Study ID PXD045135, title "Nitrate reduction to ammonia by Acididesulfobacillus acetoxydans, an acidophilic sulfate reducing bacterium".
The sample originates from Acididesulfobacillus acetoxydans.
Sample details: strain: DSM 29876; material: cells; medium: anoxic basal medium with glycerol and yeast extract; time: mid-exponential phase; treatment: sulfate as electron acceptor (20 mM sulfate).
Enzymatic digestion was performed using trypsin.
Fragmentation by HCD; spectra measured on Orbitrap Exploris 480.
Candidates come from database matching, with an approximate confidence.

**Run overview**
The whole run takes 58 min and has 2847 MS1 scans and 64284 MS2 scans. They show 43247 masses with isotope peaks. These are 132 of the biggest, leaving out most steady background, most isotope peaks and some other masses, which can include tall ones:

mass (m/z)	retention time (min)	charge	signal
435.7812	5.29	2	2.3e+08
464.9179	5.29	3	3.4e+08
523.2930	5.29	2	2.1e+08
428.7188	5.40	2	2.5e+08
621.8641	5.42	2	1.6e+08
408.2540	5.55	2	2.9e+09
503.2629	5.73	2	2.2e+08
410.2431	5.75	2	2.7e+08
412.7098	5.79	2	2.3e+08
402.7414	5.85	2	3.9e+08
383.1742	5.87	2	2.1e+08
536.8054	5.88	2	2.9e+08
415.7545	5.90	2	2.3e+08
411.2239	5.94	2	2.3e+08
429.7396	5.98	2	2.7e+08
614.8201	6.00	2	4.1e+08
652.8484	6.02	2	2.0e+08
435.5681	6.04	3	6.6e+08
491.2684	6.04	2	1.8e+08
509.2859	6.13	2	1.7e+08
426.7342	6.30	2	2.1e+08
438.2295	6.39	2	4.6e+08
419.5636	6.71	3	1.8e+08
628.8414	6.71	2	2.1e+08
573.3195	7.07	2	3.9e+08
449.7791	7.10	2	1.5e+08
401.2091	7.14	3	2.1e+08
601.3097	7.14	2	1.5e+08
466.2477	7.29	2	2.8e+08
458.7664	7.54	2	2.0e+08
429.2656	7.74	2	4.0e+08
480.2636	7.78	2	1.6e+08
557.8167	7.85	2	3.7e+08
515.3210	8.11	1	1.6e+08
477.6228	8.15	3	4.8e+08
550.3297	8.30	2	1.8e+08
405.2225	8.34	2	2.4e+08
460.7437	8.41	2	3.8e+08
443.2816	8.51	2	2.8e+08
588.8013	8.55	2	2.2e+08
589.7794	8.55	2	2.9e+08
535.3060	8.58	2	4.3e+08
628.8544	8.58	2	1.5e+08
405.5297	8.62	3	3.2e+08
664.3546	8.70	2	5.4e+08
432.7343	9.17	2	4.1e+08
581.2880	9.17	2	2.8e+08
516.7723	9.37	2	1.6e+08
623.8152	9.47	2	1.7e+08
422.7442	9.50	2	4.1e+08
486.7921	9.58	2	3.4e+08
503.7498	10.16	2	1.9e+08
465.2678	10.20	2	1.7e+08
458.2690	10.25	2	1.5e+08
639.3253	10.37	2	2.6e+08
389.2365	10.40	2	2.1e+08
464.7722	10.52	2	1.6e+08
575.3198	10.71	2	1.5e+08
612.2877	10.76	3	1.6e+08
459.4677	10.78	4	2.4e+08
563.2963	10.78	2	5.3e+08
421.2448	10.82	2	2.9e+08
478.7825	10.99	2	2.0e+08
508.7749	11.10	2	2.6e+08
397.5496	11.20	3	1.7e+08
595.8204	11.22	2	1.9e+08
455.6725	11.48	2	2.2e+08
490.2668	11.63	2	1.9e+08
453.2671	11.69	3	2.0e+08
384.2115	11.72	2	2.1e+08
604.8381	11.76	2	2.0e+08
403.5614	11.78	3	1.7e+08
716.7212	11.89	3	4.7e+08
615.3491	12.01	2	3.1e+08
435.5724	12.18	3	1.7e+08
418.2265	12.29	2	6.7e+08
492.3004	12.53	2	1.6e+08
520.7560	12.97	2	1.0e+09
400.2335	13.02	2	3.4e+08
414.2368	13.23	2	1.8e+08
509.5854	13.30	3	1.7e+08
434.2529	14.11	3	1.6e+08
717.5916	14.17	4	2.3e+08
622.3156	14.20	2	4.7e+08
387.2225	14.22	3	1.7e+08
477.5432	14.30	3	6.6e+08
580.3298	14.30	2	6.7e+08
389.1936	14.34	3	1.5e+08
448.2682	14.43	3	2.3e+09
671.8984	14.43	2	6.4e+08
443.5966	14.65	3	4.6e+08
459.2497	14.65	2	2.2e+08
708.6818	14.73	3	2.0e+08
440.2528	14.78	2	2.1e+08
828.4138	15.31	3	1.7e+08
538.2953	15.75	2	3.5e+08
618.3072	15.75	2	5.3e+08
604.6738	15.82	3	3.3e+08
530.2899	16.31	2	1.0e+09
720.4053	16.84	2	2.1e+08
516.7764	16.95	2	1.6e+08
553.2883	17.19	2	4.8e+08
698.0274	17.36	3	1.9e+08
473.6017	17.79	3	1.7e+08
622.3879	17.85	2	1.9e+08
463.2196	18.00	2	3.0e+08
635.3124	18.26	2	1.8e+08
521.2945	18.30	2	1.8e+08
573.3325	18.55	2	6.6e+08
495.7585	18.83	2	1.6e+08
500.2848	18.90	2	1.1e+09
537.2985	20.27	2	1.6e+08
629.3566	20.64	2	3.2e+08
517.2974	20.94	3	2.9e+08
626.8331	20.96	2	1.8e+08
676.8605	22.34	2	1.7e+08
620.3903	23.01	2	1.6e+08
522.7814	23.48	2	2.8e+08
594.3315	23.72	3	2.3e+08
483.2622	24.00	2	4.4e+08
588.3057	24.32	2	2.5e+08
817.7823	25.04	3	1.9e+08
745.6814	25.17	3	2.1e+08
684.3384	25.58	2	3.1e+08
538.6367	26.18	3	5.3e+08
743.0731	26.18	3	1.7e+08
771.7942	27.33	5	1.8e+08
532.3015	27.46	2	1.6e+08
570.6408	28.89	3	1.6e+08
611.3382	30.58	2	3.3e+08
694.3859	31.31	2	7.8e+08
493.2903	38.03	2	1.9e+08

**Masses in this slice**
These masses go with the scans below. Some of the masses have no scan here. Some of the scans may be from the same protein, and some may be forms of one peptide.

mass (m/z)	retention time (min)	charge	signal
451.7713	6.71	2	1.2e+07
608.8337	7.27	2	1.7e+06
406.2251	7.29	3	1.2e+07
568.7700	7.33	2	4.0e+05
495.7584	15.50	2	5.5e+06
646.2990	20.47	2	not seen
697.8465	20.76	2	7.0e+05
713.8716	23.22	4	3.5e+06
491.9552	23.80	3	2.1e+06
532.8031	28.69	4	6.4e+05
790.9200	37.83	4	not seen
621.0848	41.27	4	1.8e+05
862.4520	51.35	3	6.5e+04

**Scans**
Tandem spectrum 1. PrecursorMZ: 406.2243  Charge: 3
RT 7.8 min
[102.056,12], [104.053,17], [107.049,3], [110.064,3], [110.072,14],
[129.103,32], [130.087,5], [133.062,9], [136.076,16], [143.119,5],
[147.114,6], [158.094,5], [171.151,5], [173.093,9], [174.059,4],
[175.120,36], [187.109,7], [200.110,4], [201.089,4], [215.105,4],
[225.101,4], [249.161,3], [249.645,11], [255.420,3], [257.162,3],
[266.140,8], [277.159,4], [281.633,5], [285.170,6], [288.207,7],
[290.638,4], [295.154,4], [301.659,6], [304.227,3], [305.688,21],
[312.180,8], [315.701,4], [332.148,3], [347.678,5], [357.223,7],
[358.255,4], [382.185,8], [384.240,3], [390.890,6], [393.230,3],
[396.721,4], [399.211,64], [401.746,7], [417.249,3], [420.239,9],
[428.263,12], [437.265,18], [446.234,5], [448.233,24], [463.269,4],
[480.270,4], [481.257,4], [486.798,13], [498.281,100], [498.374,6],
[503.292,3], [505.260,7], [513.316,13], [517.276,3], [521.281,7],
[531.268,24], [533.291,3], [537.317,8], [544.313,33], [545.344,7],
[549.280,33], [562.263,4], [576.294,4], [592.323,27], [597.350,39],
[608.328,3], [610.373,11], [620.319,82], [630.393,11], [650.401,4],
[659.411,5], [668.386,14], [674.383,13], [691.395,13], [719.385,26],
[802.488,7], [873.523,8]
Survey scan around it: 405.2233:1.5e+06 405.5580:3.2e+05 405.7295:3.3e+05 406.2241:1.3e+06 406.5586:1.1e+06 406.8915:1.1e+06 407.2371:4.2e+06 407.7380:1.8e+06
Identified fragments: y1 +R 175.120; y2 +H 312.180; y3 +S 399.211; y3²⁺ 200.110; y4 +V 498.281; y4²⁺ 249.645; y5 +V 597.350; y6 +A 668.386; b3 +RAG 285.170; b4 +Y 448.233; b5 +T 549.280; b6 +A 620.319; b7 +V 719.385; y1-NH3 158.094; y2-NH3 295.154; y3-NH3 382.185; y4-H2O 480.270; y4-NH3 481.257; b5-H2O 531.268; b5-H2O²⁺ 266.140; b6-H2O²⁺ 301.659; a4 420.239; a6 592.323; a7 691.395; int(TA) 173.093; int(VS) 187.109; int(SH) 225.101; immonium H 110.072; immonium Y 136.076
Best hit: RAGYTAVVSHR
Confidence: high
From: Enolase (eno, A0A8S0W6A8)
Apparently also in the isolation window: MDVAKEKELR, charge 3, m/z 406.89; its peaks: y2 288.207; y3 417.249; y4 545.344; y5 674.383; y6 802.488; y7 873.523

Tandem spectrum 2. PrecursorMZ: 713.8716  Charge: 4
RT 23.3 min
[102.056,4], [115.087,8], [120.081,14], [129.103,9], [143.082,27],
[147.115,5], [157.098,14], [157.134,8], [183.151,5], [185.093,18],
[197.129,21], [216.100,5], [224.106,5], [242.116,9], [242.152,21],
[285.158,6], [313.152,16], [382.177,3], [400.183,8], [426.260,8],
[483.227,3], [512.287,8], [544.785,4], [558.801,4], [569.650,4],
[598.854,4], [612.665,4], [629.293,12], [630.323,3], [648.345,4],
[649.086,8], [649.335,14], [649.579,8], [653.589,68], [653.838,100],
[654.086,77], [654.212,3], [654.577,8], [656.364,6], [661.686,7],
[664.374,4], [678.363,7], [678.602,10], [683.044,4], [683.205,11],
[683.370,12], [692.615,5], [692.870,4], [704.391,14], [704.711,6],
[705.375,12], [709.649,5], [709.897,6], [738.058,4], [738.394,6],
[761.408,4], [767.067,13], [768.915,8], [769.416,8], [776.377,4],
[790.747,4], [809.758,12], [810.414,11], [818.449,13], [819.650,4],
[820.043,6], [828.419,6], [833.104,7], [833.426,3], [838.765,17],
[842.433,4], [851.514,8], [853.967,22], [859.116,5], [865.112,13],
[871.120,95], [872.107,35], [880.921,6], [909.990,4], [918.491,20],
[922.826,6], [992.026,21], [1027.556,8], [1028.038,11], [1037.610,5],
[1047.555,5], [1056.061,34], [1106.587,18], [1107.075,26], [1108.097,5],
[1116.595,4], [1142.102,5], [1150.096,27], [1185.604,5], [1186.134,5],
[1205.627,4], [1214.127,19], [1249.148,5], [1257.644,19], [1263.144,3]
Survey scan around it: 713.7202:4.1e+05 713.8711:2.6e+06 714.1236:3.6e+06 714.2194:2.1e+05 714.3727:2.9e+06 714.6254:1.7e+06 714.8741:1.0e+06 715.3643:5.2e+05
Identified fragments: y1 +K 147.115; y7 851.514; y7²⁺ 426.260; y9²⁺ +GD 512.287; y12²⁺ +LRD 704.391; y13²⁺ +E 768.915; y14²⁺ +V 818.449; y15²⁺ +A 853.967; y15³⁺ 569.650; y16²⁺ +E 918.491; y16³⁺ 612.665; y17²⁺ +F 992.026; y17³⁺ 661.686; y18²⁺ +A 1027.556; y19²⁺ +G 1056.061; y20²⁺ +T 1106.587; y20³⁺ 738.058; y21²⁺ +S 1150.096; y21³⁺ 767.067; y22²⁺ +A 1185.604; y22³⁺ 790.747; y23²⁺ +G 1214.127; y23³⁺ 809.758; y24²⁺ +S 1257.644; y24³⁺ 838.765; y25³⁺ +P 871.120; y25⁴⁺ 653.589; b2 +AA 143.082; b3 +V 242.152; y1-H2O 129.103; y16-NH3²⁺ 909.990; y19-NH3²⁺ 1047.555; y23-NH3²⁺ 1205.627; y24-NH3²⁺ 1249.148; a2 115.087; int(SGA) 216.100; int(PSG-H2O) 224.106; int(PSG) 242.116; int(PSGA) 313.152; int(PSGAS) 400.183; immonium E 102.056; immonium F 120.081; y25⁴⁺ M+1 653.838; y25⁴⁺ M+2 654.086; y20³⁺ M+1 738.394; y13²⁺ M+1 769.416
Best hit: AAVPSGASTGAFEAVELRDGDKSRYLGK
Confidence: high
From: Enolase (eno, A0A8S0W6A8)

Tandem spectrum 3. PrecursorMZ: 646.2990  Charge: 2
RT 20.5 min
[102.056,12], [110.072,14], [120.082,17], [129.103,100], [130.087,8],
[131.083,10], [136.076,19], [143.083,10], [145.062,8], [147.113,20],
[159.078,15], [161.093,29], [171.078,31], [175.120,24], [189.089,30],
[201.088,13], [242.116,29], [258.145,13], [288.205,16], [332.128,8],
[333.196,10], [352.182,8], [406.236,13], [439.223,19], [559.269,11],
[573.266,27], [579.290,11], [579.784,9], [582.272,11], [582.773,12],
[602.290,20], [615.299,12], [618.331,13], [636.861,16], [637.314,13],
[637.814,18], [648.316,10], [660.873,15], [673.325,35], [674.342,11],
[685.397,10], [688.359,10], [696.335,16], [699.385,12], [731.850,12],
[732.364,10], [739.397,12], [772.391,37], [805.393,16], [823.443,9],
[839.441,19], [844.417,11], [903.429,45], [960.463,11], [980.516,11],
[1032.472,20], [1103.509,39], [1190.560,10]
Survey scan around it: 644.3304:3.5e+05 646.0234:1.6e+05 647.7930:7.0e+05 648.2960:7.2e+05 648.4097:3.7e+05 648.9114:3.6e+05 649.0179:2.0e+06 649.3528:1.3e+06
Identified fragments: y1 +K 147.113; y3 +YE 439.223; y4 +Y 602.290; y5 +A 673.325; y6 +V 772.391; y7 +M 903.429; y8 +E 1032.472; y9 +A 1103.509; y10 +S 1190.560; b2 +TS 189.089; y1-H2O 129.103; y1-NH3 130.087; y2-H2O 258.145; b2-H2O 171.078; b3-H2O 242.116; a2 161.093; int(AEM) 332.128; immonium E 102.056; immonium Y 136.076
Best hit: TSAEMVAYYEK
Confidence: high
From: Enolase (eno, A0A8S0W6A8)

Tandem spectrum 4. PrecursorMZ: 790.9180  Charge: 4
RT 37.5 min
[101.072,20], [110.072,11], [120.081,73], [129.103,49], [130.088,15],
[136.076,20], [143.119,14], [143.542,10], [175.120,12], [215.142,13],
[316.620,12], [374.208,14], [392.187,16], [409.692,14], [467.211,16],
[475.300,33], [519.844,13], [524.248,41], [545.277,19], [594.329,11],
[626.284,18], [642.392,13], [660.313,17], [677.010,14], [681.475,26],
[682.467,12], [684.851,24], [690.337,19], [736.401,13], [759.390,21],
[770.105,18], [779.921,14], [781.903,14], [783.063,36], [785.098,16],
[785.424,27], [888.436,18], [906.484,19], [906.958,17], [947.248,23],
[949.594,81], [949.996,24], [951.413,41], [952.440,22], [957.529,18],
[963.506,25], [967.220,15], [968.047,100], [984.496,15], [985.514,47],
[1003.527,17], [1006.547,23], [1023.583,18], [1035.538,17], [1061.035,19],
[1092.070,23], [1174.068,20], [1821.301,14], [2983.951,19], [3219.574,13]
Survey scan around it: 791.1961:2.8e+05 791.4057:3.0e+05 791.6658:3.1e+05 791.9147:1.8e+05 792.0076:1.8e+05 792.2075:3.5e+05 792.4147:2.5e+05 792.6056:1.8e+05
Identified fragments: y5 642.392; y8 +PPL 949.594; y8²⁺ 475.300; y17²⁺ 968.047; b5 524.248; b9 951.413; y1-H2O 129.103; y1-NH3 130.088; y18-NH3²⁺ 1023.583; b8-H2O²⁺ 409.692; b9-H2O²⁺ 467.211; immonium Q 101.072; immonium H 110.072; immonium F 120.081
Best hit: HLEGSPSQDFQPMNVNFGLLPPLPERIK
Confidence: low
From: Methylenetetrahydrofolate--tRNA-(uracil-5-)-methyltransferase TrmFO (trmFO, A0A8S0X6I7), if the peptide is right

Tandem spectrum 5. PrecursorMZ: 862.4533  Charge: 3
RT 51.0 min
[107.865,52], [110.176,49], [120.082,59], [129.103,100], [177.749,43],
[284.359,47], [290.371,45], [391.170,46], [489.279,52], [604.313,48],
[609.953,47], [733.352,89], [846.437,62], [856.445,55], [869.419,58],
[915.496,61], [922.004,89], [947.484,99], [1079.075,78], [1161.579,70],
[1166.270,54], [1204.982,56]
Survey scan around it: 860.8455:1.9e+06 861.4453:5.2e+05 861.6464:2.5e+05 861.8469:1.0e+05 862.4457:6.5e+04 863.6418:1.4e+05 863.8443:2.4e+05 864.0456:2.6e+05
Identified fragments: y5 489.279; y6 +D 604.313; y7 +E 733.352; y8 +L 846.437; y9 +T 947.484; y11 +DV 1161.579; prec-H2O³⁺ 856.445
Best hit: EILDSRGNPTIEVDVTLEDGSLGR
Confidence: fairly high
From: Enolase (eno, A0A8S0W6A8)

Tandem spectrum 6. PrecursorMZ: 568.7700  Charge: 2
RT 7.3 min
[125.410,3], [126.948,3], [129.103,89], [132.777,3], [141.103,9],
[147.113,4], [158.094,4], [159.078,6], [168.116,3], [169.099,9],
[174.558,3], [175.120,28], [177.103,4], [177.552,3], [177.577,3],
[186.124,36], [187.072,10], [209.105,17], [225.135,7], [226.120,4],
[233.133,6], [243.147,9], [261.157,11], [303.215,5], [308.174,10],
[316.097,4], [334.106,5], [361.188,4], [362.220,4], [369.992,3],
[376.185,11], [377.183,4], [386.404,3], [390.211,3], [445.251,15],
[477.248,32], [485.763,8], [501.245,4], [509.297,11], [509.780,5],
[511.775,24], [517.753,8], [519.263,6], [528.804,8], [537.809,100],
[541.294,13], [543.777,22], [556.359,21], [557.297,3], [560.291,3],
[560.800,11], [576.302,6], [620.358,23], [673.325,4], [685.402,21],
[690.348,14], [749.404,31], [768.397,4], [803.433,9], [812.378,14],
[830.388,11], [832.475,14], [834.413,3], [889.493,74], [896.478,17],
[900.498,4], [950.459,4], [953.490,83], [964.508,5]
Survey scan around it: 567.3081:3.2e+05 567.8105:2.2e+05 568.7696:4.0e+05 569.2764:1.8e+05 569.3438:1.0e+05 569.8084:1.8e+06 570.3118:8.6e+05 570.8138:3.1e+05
Identified fragments: y1 +K 147.113; y2 +N 261.157; y3 +D 376.185; y5 +TV 576.302; y6 +N 690.348; y7 +L 803.433; y8 +M[Oxidation] 950.459; b2 +GE 187.072; b3 +M[Oxidation] 334.106; y1-H2O 129.103; y2-H2O 243.147; y6-NH3 673.325; b3-H2O 316.097; b8-CH4SO 812.378; a2 159.078
Best hit: GEM[Oxidation]LNTVDNK
Confidence: fairly high
From: GrpB/Dephospho-CoA kinase (DEACI_1106, A0A8S0VW74)

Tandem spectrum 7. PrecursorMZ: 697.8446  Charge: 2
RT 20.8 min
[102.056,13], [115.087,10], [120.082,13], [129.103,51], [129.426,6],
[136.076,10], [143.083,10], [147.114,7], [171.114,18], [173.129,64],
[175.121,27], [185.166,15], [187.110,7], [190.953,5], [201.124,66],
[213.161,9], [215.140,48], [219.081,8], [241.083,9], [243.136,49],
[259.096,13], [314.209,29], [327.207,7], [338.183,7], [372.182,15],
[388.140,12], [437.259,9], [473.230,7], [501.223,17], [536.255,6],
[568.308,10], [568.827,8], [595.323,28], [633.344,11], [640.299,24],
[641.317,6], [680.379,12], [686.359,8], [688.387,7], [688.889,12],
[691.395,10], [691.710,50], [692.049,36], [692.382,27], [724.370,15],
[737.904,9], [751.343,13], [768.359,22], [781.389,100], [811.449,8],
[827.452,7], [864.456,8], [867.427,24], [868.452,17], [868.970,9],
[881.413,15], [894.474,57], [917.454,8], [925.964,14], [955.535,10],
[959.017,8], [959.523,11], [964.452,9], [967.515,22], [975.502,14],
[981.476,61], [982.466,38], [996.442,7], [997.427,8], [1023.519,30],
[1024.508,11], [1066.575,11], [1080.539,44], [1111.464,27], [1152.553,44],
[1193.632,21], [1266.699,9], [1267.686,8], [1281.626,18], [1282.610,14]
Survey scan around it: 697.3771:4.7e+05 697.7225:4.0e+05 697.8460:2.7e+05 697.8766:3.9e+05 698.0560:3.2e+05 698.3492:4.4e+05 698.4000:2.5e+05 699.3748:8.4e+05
Identified fragments: y1 +R 175.121; y2 +Y 338.183; y3 +V 437.259; y5 +SA 595.323; y6 +E 724.370; y7 +G 781.389; y8 +L 894.474; y9 +E 1023.519; y10 +E 1152.553; b2 +IE 243.136; b3 +E 372.182; b4 +E 501.223; a2 215.140; a4 473.230; int(EEE) 388.140; immonium E 102.056; immonium Y 136.076
Best hit: IEEELGESAVYR
Confidence: high
From: Enolase (eno, A0A8S0W6A8)

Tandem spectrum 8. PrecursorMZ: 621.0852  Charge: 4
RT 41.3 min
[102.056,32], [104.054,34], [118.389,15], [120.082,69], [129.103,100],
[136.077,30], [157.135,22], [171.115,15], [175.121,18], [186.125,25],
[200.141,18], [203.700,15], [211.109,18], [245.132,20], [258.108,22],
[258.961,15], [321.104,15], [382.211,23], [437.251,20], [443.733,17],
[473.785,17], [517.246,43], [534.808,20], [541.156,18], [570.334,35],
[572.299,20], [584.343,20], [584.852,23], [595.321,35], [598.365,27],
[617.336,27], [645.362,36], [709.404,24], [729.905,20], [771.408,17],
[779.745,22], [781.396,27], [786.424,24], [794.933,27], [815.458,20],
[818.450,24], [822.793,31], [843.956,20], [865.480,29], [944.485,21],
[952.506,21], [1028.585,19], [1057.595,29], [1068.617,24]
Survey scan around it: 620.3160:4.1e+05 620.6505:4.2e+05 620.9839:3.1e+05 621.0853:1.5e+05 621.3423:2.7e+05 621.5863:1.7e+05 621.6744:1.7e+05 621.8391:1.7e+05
Against scan 7, the neutral mass is about 1086.64 Da heavier. Shared peaks include scan 7's y1, y3, y5 and y7.
Identified fragments: y1 +R 175.121; y3 +VY 437.251; y5 +SA 595.321; y7 +GE 781.396; b2 +VA 171.115; b7 818.450; b12²⁺ 729.905; y16-H2O²⁺ 944.485; immonium E 102.056; immonium Y 136.077
Best hit: VAKYNELLRIEEELGESAVYR
Confidence: fairly high
From: Enolase (eno, A0A8S0W6A8)

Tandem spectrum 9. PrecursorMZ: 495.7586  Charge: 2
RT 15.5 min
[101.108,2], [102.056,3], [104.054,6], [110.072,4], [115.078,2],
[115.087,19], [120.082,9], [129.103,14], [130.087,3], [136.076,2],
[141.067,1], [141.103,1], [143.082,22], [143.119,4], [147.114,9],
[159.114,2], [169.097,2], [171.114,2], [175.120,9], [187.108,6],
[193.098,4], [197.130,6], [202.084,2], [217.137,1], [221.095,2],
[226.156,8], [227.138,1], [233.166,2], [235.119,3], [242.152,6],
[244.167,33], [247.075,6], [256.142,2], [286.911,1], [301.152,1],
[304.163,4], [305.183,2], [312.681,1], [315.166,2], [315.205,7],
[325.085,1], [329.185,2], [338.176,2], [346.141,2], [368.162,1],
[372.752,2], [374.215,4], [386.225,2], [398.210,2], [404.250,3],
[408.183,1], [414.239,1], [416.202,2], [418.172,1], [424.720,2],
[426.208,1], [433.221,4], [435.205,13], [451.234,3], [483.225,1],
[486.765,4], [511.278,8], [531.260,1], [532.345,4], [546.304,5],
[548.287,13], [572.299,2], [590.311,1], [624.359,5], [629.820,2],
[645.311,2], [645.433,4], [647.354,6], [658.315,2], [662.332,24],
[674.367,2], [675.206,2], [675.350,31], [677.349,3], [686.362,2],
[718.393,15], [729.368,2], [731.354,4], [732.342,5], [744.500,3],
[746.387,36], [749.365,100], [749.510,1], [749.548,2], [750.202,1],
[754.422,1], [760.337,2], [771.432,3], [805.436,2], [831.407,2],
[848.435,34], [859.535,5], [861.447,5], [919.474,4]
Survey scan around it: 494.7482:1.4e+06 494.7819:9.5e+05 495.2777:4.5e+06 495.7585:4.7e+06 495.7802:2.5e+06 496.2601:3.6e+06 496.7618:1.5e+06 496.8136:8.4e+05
Identified fragments: y1 +R 175.120; y2 +E 304.163; y3 +M 435.205; y4 +L 548.287; y5 +N 662.332; y6 +S 749.365; y7 +V 848.435; y7²⁺ 424.720; y8 +A 919.474; b2 +AA 143.082; b3 +V 242.152; b4 +S 329.185; y4-NH3 531.260; y5-NH3 645.311; y6-H2O 731.354; y6-NH3 732.342; y7-NH3 831.407; y8-H2O²⁺ 451.234; a2 115.087; int(AV-CO) 143.119; int(VS-CO) 159.114; int(VS-H2O) 169.097; int(AV) 171.114; int(VS) 187.108; int(SN) 202.084; int(VSN) 301.152; int(SNL) 315.166; int(VSNL) 414.239; immonium E 102.056; immonium M 104.054
Best hit: AAVSNLMER
Confidence: high
From: Glycerol-3-phosphate dehydrogenase [NAD(P)+] (gpsA, A0A8S0XC51)
Apparently also in the isolation window: MDVLKVSAK, charge 2, m/z 495.79; its peaks: y1 147.114; b2 247.075; y3 305.183; y4 404.250; y5 532.345; y6 645.433; y7 744.500; y8 859.535

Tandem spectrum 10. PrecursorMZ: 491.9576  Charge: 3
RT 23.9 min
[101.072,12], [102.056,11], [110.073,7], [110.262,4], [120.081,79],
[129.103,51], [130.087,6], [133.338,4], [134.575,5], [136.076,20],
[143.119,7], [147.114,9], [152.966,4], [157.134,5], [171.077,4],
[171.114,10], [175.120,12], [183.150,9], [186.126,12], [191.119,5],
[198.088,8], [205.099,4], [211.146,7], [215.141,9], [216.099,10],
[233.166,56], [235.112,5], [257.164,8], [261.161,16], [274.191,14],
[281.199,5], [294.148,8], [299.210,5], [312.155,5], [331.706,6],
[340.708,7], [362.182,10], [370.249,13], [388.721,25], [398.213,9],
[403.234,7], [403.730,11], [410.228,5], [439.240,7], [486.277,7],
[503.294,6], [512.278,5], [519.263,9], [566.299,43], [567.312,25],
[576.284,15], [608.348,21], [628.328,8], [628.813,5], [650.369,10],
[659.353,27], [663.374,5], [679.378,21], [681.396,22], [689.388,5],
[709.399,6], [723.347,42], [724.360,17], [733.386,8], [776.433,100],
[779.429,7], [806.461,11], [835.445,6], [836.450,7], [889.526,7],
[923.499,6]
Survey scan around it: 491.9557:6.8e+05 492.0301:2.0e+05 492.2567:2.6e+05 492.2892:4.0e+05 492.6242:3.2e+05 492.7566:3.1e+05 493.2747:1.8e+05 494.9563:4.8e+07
Identified fragments: y1 +R 175.120; y2 +V 274.191; y3 +E 403.234; y4 +Y 566.299; y5 +L 679.378; y6 +P 776.433; y6²⁺ 388.721; y7 +I 889.526; b2 +QS 216.099; b12²⁺ 650.369; y2-NH3 257.164; b2-H2O 198.088; b3-NH3 312.155; b5-H2O 439.240; b7-NH3 681.396; b7-H2O²⁺ 340.708; a1 101.072; prec-NH3³⁺ 486.277; int(GKI) 299.210; int(IAGK) 370.249; immonium E 102.056; immonium Y 136.076
Best hit: QSIAGKIPLYEVR
Confidence: high
From: GrpB/Dephospho-CoA kinase (DEACI_1106, A0A8S0VW74)

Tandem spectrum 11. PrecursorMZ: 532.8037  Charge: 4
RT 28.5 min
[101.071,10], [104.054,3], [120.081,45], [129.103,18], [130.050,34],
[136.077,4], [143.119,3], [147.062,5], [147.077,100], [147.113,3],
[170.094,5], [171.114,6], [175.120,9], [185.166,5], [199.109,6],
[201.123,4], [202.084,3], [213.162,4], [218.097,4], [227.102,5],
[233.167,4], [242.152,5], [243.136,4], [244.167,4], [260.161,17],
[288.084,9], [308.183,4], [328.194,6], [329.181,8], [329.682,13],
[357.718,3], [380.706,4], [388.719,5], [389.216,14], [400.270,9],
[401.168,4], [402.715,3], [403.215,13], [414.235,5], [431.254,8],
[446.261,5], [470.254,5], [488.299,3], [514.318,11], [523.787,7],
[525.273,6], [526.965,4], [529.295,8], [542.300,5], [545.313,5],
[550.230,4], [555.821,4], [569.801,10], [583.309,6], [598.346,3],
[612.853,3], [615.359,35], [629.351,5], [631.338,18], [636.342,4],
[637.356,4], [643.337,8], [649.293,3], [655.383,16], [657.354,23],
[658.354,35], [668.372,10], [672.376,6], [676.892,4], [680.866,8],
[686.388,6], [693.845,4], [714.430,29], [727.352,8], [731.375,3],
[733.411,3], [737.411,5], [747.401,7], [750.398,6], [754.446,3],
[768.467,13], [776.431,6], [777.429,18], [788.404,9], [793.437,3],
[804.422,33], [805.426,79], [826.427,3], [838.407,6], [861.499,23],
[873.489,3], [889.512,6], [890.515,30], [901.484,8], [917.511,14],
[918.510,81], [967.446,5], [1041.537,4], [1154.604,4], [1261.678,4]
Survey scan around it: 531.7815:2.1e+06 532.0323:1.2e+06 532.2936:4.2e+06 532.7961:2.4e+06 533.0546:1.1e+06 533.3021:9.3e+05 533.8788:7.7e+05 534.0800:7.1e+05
Identified fragments: y1 +R 175.120; y3 +PK 400.270; y4 +N 514.318; y5 +T 615.359; y5²⁺ 308.183; y6 +V 714.430; y6²⁺ 357.718; y7 +F 861.499; y7²⁺ 431.254; y9²⁺ +DL 545.313; y11 +GD 1261.678; y11²⁺ 631.338; y12²⁺ +V 680.866; y13²⁺ +L 737.411; y18³⁺ 672.376; b2 +LG 171.114; b4 +DK 414.235; b6 +IQ 655.383; b6²⁺ 328.194; b7 +L 768.467; b11 1154.604; y5-NH3 598.346; b4-NH3²⁺ 199.109; a2 143.119; int(GDD) 288.084; int(GDDL) 401.168; immonium Q 101.071; immonium F 120.081
Best hit: LGDKIQLVGDDLFVTNPKR
Confidence: high
From: Enolase (eno, A0A8S0W6A8)
Apparently also in the isolation window: QRLMQFLQ, charge 2, m/z 532.29; its peaks: y1 147.077; y2 260.161; b4 529.295; b5 657.354; b6 804.422; b7 917.511

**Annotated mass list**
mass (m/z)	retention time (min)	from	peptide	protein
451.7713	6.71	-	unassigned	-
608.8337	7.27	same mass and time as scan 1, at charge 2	RAGYTAVVSHR	eno
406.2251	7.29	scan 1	RAGYTAVVSHR	eno
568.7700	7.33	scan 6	GEM[Oxidation]LNTVDNK	GrpB/Dephospho-CoA kinase (A0A8S0VW74)
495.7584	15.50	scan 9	AAVSNLMER	gpsA
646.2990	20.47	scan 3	TSAEMVAYYEK	eno
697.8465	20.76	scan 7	IEEELGESAVYR	eno
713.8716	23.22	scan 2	AAVPSGASTGAFEAVELRDGDKSRYLGK	eno
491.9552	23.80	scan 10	QSIAGKIPLYEVR	GrpB/Dephospho-CoA kinase (A0A8S0VW74)
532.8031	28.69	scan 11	LGDKIQLVGDDLFVTNPKR	eno
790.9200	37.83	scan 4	HLEGSPSQDFQPMNVNFGLLPPLPERIK (uncertain)	trmFO, if the peptide is right
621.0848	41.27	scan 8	VAKYNELLRIEEELGESAVYR	eno
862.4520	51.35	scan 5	EILDSRGNPTIEVDVTLEDGSLGR	eno

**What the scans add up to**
- Scans 1, 2, 3, 5, 7, 8 and 11: 7 peptides of Enolase (eno, A0A8S0W6A8). These scans cover residues 11-62, 264-274, 303-321, 356-366 and 398-418 of its 425 residues.
- Scans 6 and 10: 2 peptides of GrpB/Dephospho-CoA kinase (DEACI_1106, A0A8S0VW74). These scans cover residues 2-11 and 30-42 of its 121 residues.